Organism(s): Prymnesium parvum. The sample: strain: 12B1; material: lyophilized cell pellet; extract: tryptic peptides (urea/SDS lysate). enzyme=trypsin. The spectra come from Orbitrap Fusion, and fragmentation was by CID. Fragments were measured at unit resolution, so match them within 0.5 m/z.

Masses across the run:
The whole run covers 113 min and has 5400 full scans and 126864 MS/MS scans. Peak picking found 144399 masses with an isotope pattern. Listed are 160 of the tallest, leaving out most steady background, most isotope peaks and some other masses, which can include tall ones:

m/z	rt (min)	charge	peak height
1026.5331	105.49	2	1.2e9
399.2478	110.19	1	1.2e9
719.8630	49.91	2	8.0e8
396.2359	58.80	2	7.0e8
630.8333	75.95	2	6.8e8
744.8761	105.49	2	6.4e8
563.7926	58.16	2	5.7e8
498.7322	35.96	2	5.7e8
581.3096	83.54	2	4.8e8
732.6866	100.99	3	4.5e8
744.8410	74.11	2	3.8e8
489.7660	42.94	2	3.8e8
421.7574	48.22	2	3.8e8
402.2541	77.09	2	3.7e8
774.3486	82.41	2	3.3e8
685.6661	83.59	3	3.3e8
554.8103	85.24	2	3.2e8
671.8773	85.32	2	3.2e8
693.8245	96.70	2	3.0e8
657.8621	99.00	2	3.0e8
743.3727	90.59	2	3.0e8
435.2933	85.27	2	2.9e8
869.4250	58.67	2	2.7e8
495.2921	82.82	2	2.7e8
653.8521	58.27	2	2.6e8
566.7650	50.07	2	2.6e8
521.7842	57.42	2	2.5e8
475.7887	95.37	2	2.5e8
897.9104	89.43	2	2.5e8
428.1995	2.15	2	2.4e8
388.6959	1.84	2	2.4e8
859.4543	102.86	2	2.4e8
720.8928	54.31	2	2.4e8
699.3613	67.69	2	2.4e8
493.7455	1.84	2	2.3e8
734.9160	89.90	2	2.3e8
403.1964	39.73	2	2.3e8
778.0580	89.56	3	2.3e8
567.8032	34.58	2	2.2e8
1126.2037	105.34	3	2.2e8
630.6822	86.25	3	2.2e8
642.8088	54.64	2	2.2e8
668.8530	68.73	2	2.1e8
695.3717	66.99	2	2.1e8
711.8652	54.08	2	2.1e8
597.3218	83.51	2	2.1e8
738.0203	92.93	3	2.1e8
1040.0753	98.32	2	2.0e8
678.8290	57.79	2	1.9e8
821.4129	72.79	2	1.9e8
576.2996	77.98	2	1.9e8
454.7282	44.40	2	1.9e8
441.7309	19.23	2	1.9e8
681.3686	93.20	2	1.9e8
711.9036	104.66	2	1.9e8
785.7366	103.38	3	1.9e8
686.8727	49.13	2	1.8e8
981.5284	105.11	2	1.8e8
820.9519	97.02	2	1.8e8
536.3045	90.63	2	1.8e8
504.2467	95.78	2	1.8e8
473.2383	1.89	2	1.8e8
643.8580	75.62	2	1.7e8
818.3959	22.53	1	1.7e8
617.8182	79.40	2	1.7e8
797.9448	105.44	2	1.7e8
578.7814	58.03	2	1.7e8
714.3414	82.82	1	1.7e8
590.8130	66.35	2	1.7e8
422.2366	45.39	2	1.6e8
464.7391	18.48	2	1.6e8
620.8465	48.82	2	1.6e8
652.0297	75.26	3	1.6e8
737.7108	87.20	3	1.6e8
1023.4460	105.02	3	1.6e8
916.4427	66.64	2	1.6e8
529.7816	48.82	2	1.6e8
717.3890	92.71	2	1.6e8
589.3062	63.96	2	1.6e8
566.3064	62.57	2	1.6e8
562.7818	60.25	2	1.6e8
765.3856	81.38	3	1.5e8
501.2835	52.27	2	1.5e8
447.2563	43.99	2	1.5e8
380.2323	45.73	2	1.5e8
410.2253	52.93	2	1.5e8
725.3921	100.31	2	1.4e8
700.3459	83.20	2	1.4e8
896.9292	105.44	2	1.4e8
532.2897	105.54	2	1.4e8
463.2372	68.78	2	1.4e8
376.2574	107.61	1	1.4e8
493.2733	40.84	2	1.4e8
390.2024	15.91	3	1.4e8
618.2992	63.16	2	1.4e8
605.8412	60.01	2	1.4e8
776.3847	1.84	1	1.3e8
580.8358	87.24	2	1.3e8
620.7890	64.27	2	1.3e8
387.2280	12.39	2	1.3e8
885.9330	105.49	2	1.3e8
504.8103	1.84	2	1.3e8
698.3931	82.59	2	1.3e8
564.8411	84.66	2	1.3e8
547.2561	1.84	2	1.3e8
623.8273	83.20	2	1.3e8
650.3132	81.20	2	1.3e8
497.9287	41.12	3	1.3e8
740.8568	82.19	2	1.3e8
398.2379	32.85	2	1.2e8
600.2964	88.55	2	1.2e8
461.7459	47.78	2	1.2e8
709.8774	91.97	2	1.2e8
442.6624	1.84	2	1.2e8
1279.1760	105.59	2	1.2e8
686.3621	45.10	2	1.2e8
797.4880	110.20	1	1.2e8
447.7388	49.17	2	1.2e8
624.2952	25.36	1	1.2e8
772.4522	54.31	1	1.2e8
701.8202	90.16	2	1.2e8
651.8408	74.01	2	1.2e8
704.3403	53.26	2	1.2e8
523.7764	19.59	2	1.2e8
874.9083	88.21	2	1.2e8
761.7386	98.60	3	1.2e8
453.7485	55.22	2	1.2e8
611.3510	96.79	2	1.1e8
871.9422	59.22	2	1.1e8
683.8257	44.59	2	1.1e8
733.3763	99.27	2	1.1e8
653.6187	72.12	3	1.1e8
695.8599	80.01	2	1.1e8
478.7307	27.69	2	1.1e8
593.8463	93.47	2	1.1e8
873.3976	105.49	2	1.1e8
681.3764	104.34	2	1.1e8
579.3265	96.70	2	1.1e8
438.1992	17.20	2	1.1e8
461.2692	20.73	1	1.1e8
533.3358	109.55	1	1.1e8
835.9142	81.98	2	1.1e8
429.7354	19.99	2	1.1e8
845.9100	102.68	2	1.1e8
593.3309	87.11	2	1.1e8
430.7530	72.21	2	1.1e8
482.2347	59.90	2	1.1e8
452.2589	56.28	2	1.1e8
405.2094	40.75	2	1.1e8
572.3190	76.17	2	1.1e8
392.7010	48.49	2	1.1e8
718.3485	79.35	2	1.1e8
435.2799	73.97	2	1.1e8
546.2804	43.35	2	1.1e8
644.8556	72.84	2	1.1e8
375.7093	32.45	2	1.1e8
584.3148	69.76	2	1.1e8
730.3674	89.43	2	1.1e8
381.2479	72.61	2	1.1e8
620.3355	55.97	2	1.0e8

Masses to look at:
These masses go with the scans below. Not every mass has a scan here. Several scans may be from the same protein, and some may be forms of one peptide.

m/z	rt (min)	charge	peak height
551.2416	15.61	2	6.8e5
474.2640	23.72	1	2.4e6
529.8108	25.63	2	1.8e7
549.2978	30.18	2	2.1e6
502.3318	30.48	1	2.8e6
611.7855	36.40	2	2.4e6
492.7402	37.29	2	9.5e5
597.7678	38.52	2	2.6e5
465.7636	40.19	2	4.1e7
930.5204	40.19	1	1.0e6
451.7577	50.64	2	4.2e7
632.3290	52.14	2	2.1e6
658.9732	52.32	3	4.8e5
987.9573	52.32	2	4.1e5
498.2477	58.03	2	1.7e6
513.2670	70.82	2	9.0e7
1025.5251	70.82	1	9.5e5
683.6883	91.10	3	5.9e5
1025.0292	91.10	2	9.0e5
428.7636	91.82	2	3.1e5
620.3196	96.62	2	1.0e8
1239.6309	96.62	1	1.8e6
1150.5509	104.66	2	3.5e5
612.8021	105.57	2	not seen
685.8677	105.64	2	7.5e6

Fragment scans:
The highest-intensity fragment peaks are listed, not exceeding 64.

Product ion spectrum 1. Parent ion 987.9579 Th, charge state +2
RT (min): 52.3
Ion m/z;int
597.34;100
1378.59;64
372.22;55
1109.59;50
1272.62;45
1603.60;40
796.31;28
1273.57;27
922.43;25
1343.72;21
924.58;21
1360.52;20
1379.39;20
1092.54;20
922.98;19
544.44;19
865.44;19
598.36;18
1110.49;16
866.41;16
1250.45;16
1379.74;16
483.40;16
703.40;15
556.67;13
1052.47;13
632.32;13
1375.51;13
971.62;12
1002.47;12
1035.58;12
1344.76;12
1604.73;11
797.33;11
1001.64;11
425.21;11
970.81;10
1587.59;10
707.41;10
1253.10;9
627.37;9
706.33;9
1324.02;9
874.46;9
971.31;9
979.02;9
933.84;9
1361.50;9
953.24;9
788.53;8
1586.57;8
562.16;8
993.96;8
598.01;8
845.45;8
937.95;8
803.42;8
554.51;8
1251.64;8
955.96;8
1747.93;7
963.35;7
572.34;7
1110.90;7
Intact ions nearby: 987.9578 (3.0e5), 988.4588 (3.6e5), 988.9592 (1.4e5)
Best match: MPGGGTMAYGQQAQPQPQK (very high)
Protein: Uncharacterized protein (AB1Y20_022964, A0AB34JF98)
Fragment matches: y3 = 372.22, b6-H2O or y4-NH3 = 483.40, y5 = 597.34, b7 = 632.32, b8 = 703.40, y6-H2O = 707.41, y14++ = 788.53, y7 = 796.31, y7 13C = 797.33, y16++ = 845.45, y18++ = 922.43, y8 = 924.58, precursor-H2O++ = 979.02, y9-NH3 = 1035.58, y9 = 1052.47, y10-NH3 = 1092.54, y10 = 1109.59, y10 13C = 1110.49, b13 = 1250.45, b13 13C = 1251.64, y11 = 1272.62, y11 13C = 1273.57, y12 = 1343.72, y12 13C = 1344.76, b14-H2O = 1360.52, b14-H2O 13C = 1361.50, b14 = 1378.59, b14 13C = 1379.39, b16-NH3 = 1586.57, b16-NH3 13C = 1587.59, b16 = 1603.60, b16 13C = 1604.73

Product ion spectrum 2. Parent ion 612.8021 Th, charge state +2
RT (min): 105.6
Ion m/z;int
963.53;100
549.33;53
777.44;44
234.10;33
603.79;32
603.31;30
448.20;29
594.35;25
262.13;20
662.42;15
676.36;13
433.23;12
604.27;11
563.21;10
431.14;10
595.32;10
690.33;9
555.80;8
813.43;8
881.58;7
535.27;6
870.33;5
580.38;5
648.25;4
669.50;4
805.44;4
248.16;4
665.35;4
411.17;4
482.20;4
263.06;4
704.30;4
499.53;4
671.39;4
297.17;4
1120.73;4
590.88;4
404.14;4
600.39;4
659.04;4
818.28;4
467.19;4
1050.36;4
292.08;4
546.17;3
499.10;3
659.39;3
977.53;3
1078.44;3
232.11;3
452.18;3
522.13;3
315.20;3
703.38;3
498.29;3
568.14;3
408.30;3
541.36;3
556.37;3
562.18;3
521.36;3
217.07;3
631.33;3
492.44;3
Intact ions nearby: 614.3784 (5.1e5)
Best match: NFWDLPGFTK (very high)
Protein: Uncharacterized protein (AB1Y20_000587, A0AB34K9H1)
Fragment matches: a2 = 234.10, y2 = 248.16, b2 = 262.13, b3-NH3 = 431.14, b3 = 448.20, y4 = 452.18, a4 = 535.27, b4-NH3 = 546.17, y5 = 549.33, y9++ = 555.80, b4 = 563.21, precursor-H2O++ = 603.79, b5-NH3 = 659.39, y6 = 662.42, b5 = 676.36, y7 = 777.44, b7-NH3 = 813.43, y8 = 963.53, b8 = 977.53, b9 = 1078.44

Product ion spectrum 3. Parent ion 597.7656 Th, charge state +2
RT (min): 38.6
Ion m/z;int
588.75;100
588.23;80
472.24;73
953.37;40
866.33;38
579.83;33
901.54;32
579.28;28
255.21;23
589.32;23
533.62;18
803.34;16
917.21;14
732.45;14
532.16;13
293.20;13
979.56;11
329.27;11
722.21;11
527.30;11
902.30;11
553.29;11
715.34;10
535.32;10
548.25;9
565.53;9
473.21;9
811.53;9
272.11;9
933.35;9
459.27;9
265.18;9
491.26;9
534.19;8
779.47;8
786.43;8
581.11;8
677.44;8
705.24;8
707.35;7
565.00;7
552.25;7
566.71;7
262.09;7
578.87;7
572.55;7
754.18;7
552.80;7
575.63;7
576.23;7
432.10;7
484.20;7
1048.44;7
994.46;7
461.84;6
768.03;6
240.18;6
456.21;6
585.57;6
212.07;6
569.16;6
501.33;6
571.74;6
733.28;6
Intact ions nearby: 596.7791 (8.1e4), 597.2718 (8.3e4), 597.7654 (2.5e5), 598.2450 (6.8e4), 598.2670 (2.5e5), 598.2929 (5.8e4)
Best match: AGLSSEDC[Carbamidomethyl]IDK (very high)
Protein: Phospholipase/carboxylesterase/thioesterase domain-containing protein (AB1Y20_017466, A0AB34JNE7)
Fragment matches: y2 = 262.09, b4 = 329.27, b6-H2O = 527.30, y4 = 535.32, precursor-H2O++ = 588.75, y6 = 779.47, y7 = 866.33, b9 = 933.35, y8 = 953.37

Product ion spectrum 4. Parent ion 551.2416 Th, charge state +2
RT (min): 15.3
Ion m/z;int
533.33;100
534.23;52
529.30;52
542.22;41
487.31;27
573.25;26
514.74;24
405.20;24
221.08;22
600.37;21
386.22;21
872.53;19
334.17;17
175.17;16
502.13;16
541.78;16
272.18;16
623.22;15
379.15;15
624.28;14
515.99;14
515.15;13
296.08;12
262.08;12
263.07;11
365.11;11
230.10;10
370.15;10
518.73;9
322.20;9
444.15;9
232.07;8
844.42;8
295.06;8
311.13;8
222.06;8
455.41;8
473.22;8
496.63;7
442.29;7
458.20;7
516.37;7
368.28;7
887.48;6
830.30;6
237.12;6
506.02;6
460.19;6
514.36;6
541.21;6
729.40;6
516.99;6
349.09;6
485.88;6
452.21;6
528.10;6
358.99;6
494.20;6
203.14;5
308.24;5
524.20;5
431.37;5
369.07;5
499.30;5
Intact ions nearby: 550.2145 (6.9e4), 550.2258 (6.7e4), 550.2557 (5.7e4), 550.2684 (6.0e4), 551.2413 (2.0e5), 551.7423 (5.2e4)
Best match: AADDEAPAEGR (high)
Protein: RRM domain-containing protein (AB1Y20_019190, A0AB34JTE7)
Fragment matches: y1 = 175.17, a3 = 230.10, y2 = 232.07, b5 = 502.13, y10++ = 515.99, y5 = 529.30, precursor-H2O++ = 542.22, b6 = 573.25, y6 = 600.37, y7 = 729.40, y8 = 844.42

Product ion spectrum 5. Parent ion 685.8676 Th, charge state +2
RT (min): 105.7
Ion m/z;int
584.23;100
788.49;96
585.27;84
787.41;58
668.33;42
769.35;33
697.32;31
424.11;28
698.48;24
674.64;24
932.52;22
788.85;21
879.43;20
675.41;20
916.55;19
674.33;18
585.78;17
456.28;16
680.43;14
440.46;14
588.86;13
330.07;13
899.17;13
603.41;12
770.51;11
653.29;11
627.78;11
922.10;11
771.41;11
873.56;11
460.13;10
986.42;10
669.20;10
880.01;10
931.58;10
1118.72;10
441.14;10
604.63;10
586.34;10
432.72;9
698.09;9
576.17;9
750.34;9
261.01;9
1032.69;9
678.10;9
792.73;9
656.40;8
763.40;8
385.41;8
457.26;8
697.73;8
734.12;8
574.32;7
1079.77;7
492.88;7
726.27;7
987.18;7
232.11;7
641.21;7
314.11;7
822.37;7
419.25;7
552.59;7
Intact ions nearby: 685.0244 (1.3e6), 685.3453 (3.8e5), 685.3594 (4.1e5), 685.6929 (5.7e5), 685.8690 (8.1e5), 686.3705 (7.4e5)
Best match: LTGIAFALPFSSF (very high)
Protein: Uncharacterized protein (AB1Y20_000587, A0AB34K9H1)
Fragment matches: b5 = 456.28, y5 = 584.23, b6 = 603.41, b7-H2O = 656.40, b7 = 674.33, y6 = 697.32, y7-H2O = 750.34, b8-H2O = 769.35, b8-H2O 13C = 770.51, b8 = 787.41, y9 = 986.42, b11 = 1118.72

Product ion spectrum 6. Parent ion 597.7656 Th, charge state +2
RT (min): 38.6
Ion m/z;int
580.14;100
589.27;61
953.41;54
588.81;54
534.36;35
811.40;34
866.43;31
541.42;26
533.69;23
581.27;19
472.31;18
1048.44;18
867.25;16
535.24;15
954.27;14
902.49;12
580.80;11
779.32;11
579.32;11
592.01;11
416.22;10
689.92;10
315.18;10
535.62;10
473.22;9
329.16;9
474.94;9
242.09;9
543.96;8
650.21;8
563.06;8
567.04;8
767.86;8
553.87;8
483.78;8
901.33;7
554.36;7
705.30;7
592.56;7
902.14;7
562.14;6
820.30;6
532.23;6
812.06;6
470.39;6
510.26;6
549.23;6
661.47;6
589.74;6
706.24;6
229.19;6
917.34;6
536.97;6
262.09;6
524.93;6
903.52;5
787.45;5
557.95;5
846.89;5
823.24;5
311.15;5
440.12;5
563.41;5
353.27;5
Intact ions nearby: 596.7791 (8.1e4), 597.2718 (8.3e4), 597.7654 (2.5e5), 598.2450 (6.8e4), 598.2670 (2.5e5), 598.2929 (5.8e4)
The same precursor as scan 3 and at about the same time. Shared peaks include scan 3's b4, y2, y4, y6, y7 and y8.
Best match: AGLSSEDC[Carbamidomethyl]IDK (very high)
Protein: Phospholipase/carboxylesterase/thioesterase domain-containing protein (AB1Y20_017466, A0AB34JNE7)
Fragment matches: b3 = 242.09, y2 = 262.09, b4-H2O = 311.15, b4 = 329.16, b5 = 416.22, y9++ = 533.69, y4 = 535.24, precursor-H2O++ = 588.81, y5 = 650.21, y6 = 779.32, b8 = 820.30, y7 = 866.43, y7 13C = 867.25, y8 = 953.41, y8 13C = 954.27, b10 = 1048.44

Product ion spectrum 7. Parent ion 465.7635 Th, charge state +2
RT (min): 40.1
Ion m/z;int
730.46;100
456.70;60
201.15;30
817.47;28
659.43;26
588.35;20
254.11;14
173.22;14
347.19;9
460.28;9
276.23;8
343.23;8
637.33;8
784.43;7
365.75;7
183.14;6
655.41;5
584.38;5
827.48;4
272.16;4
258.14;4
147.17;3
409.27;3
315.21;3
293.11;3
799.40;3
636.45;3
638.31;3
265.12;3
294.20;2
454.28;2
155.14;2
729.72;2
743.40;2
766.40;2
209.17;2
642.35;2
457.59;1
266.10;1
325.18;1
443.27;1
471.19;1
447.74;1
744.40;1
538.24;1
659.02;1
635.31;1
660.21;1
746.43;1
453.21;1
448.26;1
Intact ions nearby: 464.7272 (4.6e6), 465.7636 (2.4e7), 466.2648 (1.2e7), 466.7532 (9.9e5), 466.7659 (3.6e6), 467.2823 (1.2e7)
Best match: LSAAQLAEK (very high)
Protein: Uncharacterized protein (AB1Y20_000587, A0AB34K9H1)
Fragment matches: y1 = 147.17, a2 = 173.22, b2-H2O = 183.14, b2 = 201.15, b3-H2O = 254.11, y2-H2O = 258.14, b3 = 272.16, y2 = 276.23, a4 = 315.21, b4 = 343.23, y3 = 347.19, y7++ = 365.75, y8++ = 409.27, b5-NH3 = 454.28, precursor-H2O++ = 456.70, y4 = 460.28, b6 = 584.38, y5 = 588.35, b7-H2O = 637.33, b7 = 655.41, y6 = 659.43, y7 = 730.46, b8 = 784.43, y8-H2O = 799.40, y8 = 817.47

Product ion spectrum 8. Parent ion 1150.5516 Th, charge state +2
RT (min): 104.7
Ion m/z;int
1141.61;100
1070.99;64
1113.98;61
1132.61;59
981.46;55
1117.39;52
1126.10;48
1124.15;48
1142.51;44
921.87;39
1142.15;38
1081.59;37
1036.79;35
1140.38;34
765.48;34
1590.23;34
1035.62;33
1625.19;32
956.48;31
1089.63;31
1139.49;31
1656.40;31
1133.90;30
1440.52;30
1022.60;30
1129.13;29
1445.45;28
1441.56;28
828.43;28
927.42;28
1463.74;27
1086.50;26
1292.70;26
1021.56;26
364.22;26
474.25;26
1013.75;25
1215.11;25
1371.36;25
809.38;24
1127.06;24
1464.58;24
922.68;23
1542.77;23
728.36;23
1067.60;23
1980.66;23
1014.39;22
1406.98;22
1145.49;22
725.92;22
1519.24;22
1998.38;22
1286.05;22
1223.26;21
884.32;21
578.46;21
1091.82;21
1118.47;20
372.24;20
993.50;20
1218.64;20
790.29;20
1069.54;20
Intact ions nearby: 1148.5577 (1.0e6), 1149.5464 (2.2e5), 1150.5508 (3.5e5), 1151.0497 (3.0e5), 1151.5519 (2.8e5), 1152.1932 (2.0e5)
Best match: unidentified

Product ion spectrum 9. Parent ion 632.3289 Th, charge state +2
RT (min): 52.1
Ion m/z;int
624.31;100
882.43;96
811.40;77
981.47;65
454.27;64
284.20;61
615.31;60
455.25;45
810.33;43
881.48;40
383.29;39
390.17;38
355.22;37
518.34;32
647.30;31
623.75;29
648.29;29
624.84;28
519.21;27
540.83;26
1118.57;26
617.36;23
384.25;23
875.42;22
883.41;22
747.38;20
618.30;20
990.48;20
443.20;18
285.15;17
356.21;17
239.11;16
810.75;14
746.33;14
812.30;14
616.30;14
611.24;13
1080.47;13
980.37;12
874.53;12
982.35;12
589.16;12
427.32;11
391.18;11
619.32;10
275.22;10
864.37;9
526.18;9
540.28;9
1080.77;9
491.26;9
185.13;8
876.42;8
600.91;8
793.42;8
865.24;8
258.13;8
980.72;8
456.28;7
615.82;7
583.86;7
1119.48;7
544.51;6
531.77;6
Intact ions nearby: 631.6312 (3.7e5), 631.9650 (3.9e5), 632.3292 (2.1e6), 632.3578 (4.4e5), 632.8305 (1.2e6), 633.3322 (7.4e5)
Best match: ALVVAYEQDQK (very high)
Protein: Uncharacterized protein (AB1Y20_000244, A0AB34K4V7)
Fragment matches: b2 = 185.13, y2-NH3 = 258.13, y2 = 275.22, b3 = 284.20, a4 = 355.22, b4 = 383.29, y3 = 390.17, y3 13C = 391.18, b5 = 454.27, y4 = 518.34, y9++ = 540.28, b6 = 617.36, precursor-NH3++ = 624.31, y5 = 647.30, b7 = 746.33, y6-NH3 = 793.42, y6 = 810.33, y7-NH3 = 864.37, b8 = 874.53, y7 = 881.48, y8 = 980.37

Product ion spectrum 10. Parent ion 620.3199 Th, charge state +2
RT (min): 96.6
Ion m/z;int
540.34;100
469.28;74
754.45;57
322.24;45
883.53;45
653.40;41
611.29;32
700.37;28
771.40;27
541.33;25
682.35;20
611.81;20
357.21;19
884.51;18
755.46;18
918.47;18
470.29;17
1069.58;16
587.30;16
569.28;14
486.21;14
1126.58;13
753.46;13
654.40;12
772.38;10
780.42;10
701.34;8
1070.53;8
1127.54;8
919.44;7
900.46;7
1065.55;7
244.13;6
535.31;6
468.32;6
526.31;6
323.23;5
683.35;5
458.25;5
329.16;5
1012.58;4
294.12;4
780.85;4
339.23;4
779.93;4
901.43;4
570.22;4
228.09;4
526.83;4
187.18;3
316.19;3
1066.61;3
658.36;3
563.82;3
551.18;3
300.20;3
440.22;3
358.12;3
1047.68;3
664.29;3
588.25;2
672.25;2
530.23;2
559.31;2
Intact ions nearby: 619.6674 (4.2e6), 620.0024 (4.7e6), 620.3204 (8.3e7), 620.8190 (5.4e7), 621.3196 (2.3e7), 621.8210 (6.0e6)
Best match: LGGEETLAFFR (very high)
Protein: Uncharacterized protein (AB1Y20_000587, A0AB34K9H1)
Fragment matches: b3 = 228.09, y2 = 322.24, a4 = 329.16, b4-H2O = 339.23, b4 = 357.21, b4 13C = 358.12, a5 = 458.25, b5-H2O = 468.32, y3 = 469.28, y3 13C = 470.29, b5 = 486.21, y9++ = 535.31, y4 = 540.34, y4 13C = 541.33, a6 = 559.31, y10++ = 563.82, b6-H2O = 569.28, b6-H2O 13C = 570.22, b6 = 587.30, b6 13C = 588.25, precursor-H2O++ = 611.29, y5 = 653.40, y5 13C = 654.40, b7-H2O = 682.35, b7-H2O 13C = 683.35, b7 = 700.37, b7 13C = 701.34, b8-H2O = 753.46, y6 = 754.45, y6 13C = 755.46, b8 = 771.40, b8 13C = 772.38, y7 = 883.53, y7 13C = 884.51, b9-H2O = 900.46, b9-H2O 13C = 901.43, b9 = 918.47, b9 13C = 919.44, y8 = 1012.58, b10-H2O = 1047.68, b10 = 1065.55, b10 13C = 1066.61, y9 = 1069.58, y9 13C = 1070.53, y10 = 1126.58, y10 13C = 1127.54

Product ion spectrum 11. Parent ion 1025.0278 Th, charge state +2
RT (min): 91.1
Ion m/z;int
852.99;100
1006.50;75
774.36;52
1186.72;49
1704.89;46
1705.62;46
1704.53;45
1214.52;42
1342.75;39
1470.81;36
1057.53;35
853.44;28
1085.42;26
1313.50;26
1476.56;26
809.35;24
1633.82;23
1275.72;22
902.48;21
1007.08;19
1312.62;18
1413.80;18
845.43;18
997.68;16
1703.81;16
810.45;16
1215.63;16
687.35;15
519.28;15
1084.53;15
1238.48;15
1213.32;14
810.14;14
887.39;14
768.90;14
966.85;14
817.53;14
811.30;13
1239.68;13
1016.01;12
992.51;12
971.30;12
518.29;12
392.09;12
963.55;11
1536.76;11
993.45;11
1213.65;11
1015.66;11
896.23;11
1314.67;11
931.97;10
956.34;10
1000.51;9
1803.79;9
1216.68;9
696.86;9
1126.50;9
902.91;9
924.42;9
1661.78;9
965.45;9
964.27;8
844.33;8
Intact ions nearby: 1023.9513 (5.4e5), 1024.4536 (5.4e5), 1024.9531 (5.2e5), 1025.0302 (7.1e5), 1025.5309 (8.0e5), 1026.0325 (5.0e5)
Best match: VSTQYGAGVEGLLSNNAIQK (very high)
Protein: NAD-dependent epimerase/dehydratase domain-containing protein (AB1Y20_010452, A0AB34IRJ6)
Fragment matches: y6 = 687.35, y7 = 774.36, y16++ = 817.53, b9-H2O = 845.43, y8 = 887.39, y18++ = 931.97, b10 = 992.51, y9 = 1000.51, precursor-H2O++ = 1016.01, y10 = 1057.53, y11 = 1186.72, b13 = 1275.72, y13 = 1342.75, y14 = 1413.80, y15 = 1470.81, b15 = 1476.56, y16 = 1633.82, b17 = 1661.78

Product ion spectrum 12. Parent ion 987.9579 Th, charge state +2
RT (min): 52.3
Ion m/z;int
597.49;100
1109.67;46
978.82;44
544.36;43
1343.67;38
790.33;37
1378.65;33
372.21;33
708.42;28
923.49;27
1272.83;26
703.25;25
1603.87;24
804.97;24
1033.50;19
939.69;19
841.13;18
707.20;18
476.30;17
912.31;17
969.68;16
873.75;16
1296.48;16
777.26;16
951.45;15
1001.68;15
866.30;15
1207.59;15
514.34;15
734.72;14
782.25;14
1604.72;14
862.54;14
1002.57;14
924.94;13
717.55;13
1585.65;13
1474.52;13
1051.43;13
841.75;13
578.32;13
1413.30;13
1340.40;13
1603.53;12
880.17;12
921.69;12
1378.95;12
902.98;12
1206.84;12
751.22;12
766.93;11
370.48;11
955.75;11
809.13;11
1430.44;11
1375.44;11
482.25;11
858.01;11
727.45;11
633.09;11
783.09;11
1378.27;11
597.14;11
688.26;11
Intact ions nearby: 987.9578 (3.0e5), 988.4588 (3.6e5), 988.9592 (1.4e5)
The same precursor as scan 1 and at about the same time. Recurring here: scan 1's b8, b14, b16, y3, y5, y10, y11 and y12.
Best match: MPGGGTMAYGQQAQPQPQK (very high)
Protein: Uncharacterized protein (AB1Y20_022964, A0AB34JF98)
Fragment matches: y3 = 372.21, y5 = 597.49, b8 = 703.25, y6-NH3 = 708.42, b9 = 866.30, b10 = 923.49, precursor-H2O++ = 978.82, b11-H2O = 1033.50, b11 = 1051.43, y10 = 1109.67, y11 = 1272.83, y12 = 1343.67, b14 = 1378.65, b16-H2O = 1585.65, b16 = 1603.87, b16 13C = 1604.72

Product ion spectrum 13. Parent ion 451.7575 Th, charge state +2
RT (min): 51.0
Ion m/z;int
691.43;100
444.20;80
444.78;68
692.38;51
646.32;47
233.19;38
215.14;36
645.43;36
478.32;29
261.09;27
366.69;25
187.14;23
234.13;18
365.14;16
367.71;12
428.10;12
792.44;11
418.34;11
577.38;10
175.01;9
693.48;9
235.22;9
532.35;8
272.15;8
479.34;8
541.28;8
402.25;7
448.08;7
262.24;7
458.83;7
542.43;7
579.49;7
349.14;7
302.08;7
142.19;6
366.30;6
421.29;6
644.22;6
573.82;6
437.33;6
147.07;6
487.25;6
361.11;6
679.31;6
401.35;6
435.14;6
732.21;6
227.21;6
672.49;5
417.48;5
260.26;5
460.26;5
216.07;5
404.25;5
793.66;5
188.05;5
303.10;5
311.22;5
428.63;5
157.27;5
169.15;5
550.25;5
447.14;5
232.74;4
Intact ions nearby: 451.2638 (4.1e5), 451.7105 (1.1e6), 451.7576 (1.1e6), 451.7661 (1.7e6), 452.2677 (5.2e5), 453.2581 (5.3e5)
Best match: unidentified

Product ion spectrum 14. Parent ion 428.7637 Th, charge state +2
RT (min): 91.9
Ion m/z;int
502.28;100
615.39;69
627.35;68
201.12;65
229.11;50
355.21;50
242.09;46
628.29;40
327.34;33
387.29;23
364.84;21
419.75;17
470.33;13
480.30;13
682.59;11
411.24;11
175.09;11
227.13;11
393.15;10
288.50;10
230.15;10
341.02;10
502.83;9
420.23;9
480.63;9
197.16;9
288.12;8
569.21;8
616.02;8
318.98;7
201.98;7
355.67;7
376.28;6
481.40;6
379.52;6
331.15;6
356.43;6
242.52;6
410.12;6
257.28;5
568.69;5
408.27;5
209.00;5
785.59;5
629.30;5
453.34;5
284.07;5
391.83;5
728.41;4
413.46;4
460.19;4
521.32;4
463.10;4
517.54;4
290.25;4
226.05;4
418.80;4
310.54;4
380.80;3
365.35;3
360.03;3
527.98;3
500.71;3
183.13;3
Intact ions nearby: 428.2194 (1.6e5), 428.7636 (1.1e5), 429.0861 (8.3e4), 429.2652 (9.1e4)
Best match: AGLLDVLR (very high)
Protein: Uncharacterized protein (AB1Y20_005818, A0AB34J0I2)
Fragment matches: y1 = 175.09, b3 = 242.09, y2 = 288.12, b4 = 355.21, y6++ = 364.84, y3 = 387.29, precursor-H2O++ = 419.75, b5 = 470.33, y4 = 502.28, y5 = 615.39, y6 = 728.41, y7 = 785.59

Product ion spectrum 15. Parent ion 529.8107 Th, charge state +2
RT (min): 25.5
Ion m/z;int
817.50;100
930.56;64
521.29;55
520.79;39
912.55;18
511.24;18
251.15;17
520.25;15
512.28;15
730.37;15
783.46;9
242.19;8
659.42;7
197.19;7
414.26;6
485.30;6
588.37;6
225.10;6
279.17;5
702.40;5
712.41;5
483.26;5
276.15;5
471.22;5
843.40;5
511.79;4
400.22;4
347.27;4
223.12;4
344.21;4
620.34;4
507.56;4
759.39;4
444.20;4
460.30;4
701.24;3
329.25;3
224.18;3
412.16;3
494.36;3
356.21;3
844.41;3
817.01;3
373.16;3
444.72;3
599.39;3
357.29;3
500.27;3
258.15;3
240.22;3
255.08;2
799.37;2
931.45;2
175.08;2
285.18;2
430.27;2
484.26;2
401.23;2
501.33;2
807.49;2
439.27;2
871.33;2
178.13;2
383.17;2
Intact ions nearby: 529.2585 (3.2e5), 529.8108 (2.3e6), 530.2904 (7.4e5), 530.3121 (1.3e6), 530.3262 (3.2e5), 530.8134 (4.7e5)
Compared with scan 7, this peptide measures about 128.09 Da heavier. Shared peaks include scan 7's y2, y3, y4, y5, y6, y7 and y8. Shifted by that mass: scan 7's b2 to 329.25 (b3 here), b3 to 400.22 (b4 here), b4 to 471.22 (b5 here), b7 to 783.46 (b8 here), b8 to 912.55 (b9 here).
Best match: KLSAAQLAEK (very high)
Protein: Uncharacterized protein (AB1Y20_000587, A0AB34K9H1)
Fragment matches: b2-NH3 = 225.10, b2 = 242.19, y2-H2O = 258.15, y2 = 276.15, b3 = 329.25, y3 = 347.27, b4-NH3 = 383.17, b4 = 400.22, y4 = 460.30, b5 = 471.22, precursor-H2O++ = 521.29, y5 = 588.37, b6 = 599.39, y6 = 659.42, y7 = 730.37, b8 = 783.46, y8-H2O = 799.37, y8 = 817.50, b9 = 912.55, y9 = 930.56, y9 13C = 931.45

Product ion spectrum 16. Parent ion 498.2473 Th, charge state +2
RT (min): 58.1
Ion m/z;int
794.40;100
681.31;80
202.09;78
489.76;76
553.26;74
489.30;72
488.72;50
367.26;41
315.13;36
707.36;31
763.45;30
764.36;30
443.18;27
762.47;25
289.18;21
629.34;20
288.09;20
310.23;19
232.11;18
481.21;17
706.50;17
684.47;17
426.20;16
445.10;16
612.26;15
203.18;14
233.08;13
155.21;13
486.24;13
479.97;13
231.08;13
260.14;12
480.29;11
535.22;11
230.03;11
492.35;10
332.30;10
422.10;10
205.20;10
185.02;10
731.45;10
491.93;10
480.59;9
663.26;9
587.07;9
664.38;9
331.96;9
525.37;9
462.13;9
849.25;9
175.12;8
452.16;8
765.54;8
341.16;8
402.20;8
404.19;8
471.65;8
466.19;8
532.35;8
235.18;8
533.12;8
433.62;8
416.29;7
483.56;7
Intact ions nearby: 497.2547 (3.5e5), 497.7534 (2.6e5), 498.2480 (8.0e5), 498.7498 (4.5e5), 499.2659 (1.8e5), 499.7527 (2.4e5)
Best match: SNLQWGYK (very high)
Protein: Uncharacterized protein (AB1Y20_022964, A0AB34JF98)
Fragment matches: b2-NH3 = 185.02, b2 = 202.09, y2 = 310.23, b3 = 315.13, y5++ = 341.16, y3 = 367.26, b4-NH3 = 426.20, b4 = 443.18, precursor-H2O++ = 489.30, y4 = 553.26, b5-NH3 = 612.26, b5 = 629.34, y5 = 681.31, y6 = 794.40

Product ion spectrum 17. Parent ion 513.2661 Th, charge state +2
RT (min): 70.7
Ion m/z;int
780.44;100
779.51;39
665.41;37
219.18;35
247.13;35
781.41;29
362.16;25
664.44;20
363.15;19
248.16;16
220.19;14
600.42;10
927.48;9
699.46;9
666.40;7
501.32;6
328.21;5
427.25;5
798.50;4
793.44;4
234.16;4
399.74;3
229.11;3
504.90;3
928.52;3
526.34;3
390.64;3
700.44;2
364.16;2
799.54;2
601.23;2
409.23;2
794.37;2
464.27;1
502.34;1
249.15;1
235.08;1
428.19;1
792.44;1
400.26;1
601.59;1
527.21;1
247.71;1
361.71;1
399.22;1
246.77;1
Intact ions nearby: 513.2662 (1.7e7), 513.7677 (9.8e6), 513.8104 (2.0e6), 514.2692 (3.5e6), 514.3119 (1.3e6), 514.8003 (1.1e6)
Best match: VFDPYGLSK (high)
Protein: Uncharacterized protein (AB1Y20_000587, A0AB34K9H1)
Fragment matches: a2 = 219.18, b2-H2O = 229.11, y2 = 234.16, b2 = 247.13, b3 = 362.16, y6 = 664.44, y7 = 779.51, b7 = 792.44

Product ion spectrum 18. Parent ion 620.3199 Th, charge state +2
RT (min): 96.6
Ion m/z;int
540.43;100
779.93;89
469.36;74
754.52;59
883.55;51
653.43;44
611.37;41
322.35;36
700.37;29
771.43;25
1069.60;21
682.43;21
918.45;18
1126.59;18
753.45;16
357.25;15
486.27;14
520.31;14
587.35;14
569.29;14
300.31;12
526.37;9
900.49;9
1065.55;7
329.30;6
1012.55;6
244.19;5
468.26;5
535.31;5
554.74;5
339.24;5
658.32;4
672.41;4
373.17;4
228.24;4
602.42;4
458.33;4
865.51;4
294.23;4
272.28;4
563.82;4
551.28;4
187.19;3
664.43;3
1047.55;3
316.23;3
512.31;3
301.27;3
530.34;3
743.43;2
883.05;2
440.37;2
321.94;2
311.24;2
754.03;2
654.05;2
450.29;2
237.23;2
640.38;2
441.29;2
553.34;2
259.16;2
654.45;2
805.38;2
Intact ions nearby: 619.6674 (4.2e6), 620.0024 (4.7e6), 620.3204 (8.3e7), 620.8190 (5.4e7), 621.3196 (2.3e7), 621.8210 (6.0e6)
Same precursor as scan 10 and at about the same time. Recurring here: scan 10's y5, y6, y7, y8, y9, y9++, y10 and y10++.
Best match: LGGEETLAFFR (very high)
Protein: Uncharacterized protein (AB1Y20_000587, A0AB34K9H1)
Fragment matches: b3 = 228.24, y2 = 322.35, a4 = 329.30, b4-H2O = 339.24, b4 = 357.25, a5 = 458.33, b5-H2O = 468.26, y3 = 469.36, b5 = 486.27, y9-H2O++ = 526.37, y9++ = 535.31, y4 = 540.43, y10++ = 563.82, b6-H2O = 569.29, b6 = 587.35, precursor-H2O++ = 611.37, y5 = 653.43, a7 = 672.41, b7-H2O = 682.43, b7 = 700.37, a8 = 743.43, b8-H2O = 753.45, y6 = 754.52, b8 = 771.43, y7-H2O = 865.51, y7 = 883.55, b9-H2O = 900.49, b9 = 918.45, y8 = 1012.55, b10-H2O = 1047.55, b10 = 1065.55, y9 = 1069.60, y10 = 1126.59

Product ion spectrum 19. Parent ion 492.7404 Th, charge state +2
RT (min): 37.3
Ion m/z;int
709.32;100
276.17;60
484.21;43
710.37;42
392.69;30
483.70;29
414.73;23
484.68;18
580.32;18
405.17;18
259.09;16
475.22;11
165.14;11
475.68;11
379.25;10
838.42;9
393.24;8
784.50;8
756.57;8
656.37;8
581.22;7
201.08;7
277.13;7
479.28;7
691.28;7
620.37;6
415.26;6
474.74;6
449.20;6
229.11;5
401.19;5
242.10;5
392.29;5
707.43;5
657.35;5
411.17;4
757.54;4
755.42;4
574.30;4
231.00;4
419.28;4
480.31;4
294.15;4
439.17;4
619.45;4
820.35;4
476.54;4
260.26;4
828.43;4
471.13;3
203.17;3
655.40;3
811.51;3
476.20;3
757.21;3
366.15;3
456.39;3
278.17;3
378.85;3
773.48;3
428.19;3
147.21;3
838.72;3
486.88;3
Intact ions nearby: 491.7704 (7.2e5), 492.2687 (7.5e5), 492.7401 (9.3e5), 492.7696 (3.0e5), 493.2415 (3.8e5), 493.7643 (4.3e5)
Best match: FQETGQFK (very high)
Protein: PX domain-containing protein (AB1Y20_008822, A0AB34ISB5)
Fragment matches: y1 = 147.21, b2-NH3 = 259.09, b2 = 276.17, y2 = 294.15, b3 = 405.17, y4 = 479.28, precursor-H2O++ = 484.21, y5 = 580.32, y5 13C = 581.22, b6 = 691.28, y6 = 709.32, y6 13C = 710.37, b7 = 838.42

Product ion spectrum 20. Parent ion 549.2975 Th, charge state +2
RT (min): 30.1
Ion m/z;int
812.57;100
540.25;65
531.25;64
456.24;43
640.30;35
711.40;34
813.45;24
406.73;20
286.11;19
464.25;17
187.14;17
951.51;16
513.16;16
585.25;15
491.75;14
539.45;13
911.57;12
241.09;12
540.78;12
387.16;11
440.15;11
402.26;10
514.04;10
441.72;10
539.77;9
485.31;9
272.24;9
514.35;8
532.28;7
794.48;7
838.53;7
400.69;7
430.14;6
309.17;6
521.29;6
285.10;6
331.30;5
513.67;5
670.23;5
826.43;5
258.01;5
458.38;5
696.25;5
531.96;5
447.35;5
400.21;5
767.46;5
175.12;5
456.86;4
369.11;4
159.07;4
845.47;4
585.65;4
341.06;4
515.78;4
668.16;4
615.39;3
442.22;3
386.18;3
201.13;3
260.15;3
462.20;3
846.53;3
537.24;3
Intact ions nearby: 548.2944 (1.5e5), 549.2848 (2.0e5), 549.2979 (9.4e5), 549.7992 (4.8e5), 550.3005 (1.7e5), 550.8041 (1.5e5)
Best match: DAVTATHAALK (very high)
Protein: Uncharacterized protein (AB1Y20_000244, A0AB34K4V7)
Fragment matches: a2 = 159.07, b2 = 187.14, y2 = 260.15, b3 = 286.11, y3 = 331.30, b4-H2O = 369.11, b4 = 387.16, y4 = 402.26, y8++ = 406.73, b5-H2O = 440.15, y9++ = 456.24, b5 = 458.38, y10++ = 491.75, a6 = 531.25, y5 = 539.45, precursor-H2O++ = 540.25, y6 = 640.30, b7 = 696.25, y7 = 711.40, b8 = 767.46, y8-H2O = 794.48, y8 = 812.57, y8 13C = 813.45, b9 = 838.53, y9 = 911.57, b10 = 951.51

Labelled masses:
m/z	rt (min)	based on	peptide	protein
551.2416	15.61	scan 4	AADDEAPAEGR	RRM domain-containing protein (A0AB34JTE7)
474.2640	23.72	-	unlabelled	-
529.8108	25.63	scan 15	KLSAAQLAEK	Uncharacterized protein (A0AB34K9H1)
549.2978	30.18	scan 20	DAVTATHAALK	Uncharacterized protein (A0AB34K4V7)
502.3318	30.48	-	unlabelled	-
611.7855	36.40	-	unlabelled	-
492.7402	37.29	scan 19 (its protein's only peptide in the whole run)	FQETGQFK	PX domain-containing protein (A0AB34ISB5) (rests on one peptide)
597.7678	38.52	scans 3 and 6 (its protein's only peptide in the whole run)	AGLSSEDC[Carbamidomethyl]IDK	Phospholipase/carboxylesterase/thioesterase domain-containing protein (A0AB34JNE7) (rests on one peptide)
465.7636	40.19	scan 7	LSAAQLAEK	Uncharacterized protein (A0AB34K9H1)
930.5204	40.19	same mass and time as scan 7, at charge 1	LSAAQLAEK	Uncharacterized protein (A0AB34K9H1)
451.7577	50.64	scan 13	unlabelled	-
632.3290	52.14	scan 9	ALVVAYEQDQK	Uncharacterized protein (A0AB34K4V7)
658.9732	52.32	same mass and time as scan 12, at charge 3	MPGGGTMAYGQQAQPQPQK	Uncharacterized protein (A0AB34JF98)
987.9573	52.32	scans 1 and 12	MPGGGTMAYGQQAQPQPQK	Uncharacterized protein (A0AB34JF98)
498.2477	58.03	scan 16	SNLQWGYK	Uncharacterized protein (A0AB34JF98)
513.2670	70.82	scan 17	VFDPYGLSK	Uncharacterized protein (A0AB34K9H1)
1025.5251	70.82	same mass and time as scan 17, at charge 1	VFDPYGLSK	Uncharacterized protein (A0AB34K9H1)
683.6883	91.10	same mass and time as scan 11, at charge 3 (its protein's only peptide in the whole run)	VSTQYGAGVEGLLSNNAIQK	NAD-dependent epimerase/dehydratase domain-containing protein (A0AB34IRJ6) (rests on one peptide)
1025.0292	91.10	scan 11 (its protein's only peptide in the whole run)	VSTQYGAGVEGLLSNNAIQK	NAD-dependent epimerase/dehydratase domain-containing protein (A0AB34IRJ6) (rests on one peptide)
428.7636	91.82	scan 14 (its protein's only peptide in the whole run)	AGLLDVLR	Uncharacterized protein (A0AB34J0I2) (rests on one peptide)
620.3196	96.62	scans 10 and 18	LGGEETLAFFR	Uncharacterized protein (A0AB34K9H1)
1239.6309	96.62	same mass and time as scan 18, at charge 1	LGGEETLAFFR	Uncharacterized protein (A0AB34K9H1)
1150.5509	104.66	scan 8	unlabelled	-
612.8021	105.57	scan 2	NFWDLPGFTK	Uncharacterized protein (A0AB34K9H1)
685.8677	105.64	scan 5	LTGIAFALPFSSF	Uncharacterized protein (A0AB34K9H1)

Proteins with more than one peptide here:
- Scans 1, 12 and 16: 2 peptides of Uncharacterized protein (AB1Y20_022964, A0AB34JF98). These scans cover residues 46-64 and 149-156 of its 198 residues.
- Scans 2, 5, 7, 10, 15, 17 and 18: 6 peptides of Uncharacterized protein (AB1Y20_000587, A0AB34K9H1). These scans cover residues 45-64, 159-178 and 215-227 of its 227 residues.
- Scans 9 and 20: 2 peptides of Uncharacterized protein (AB1Y20_000244, A0AB34K4V7). These scans cover residues 184-194 and 246-256 of its 518 residues.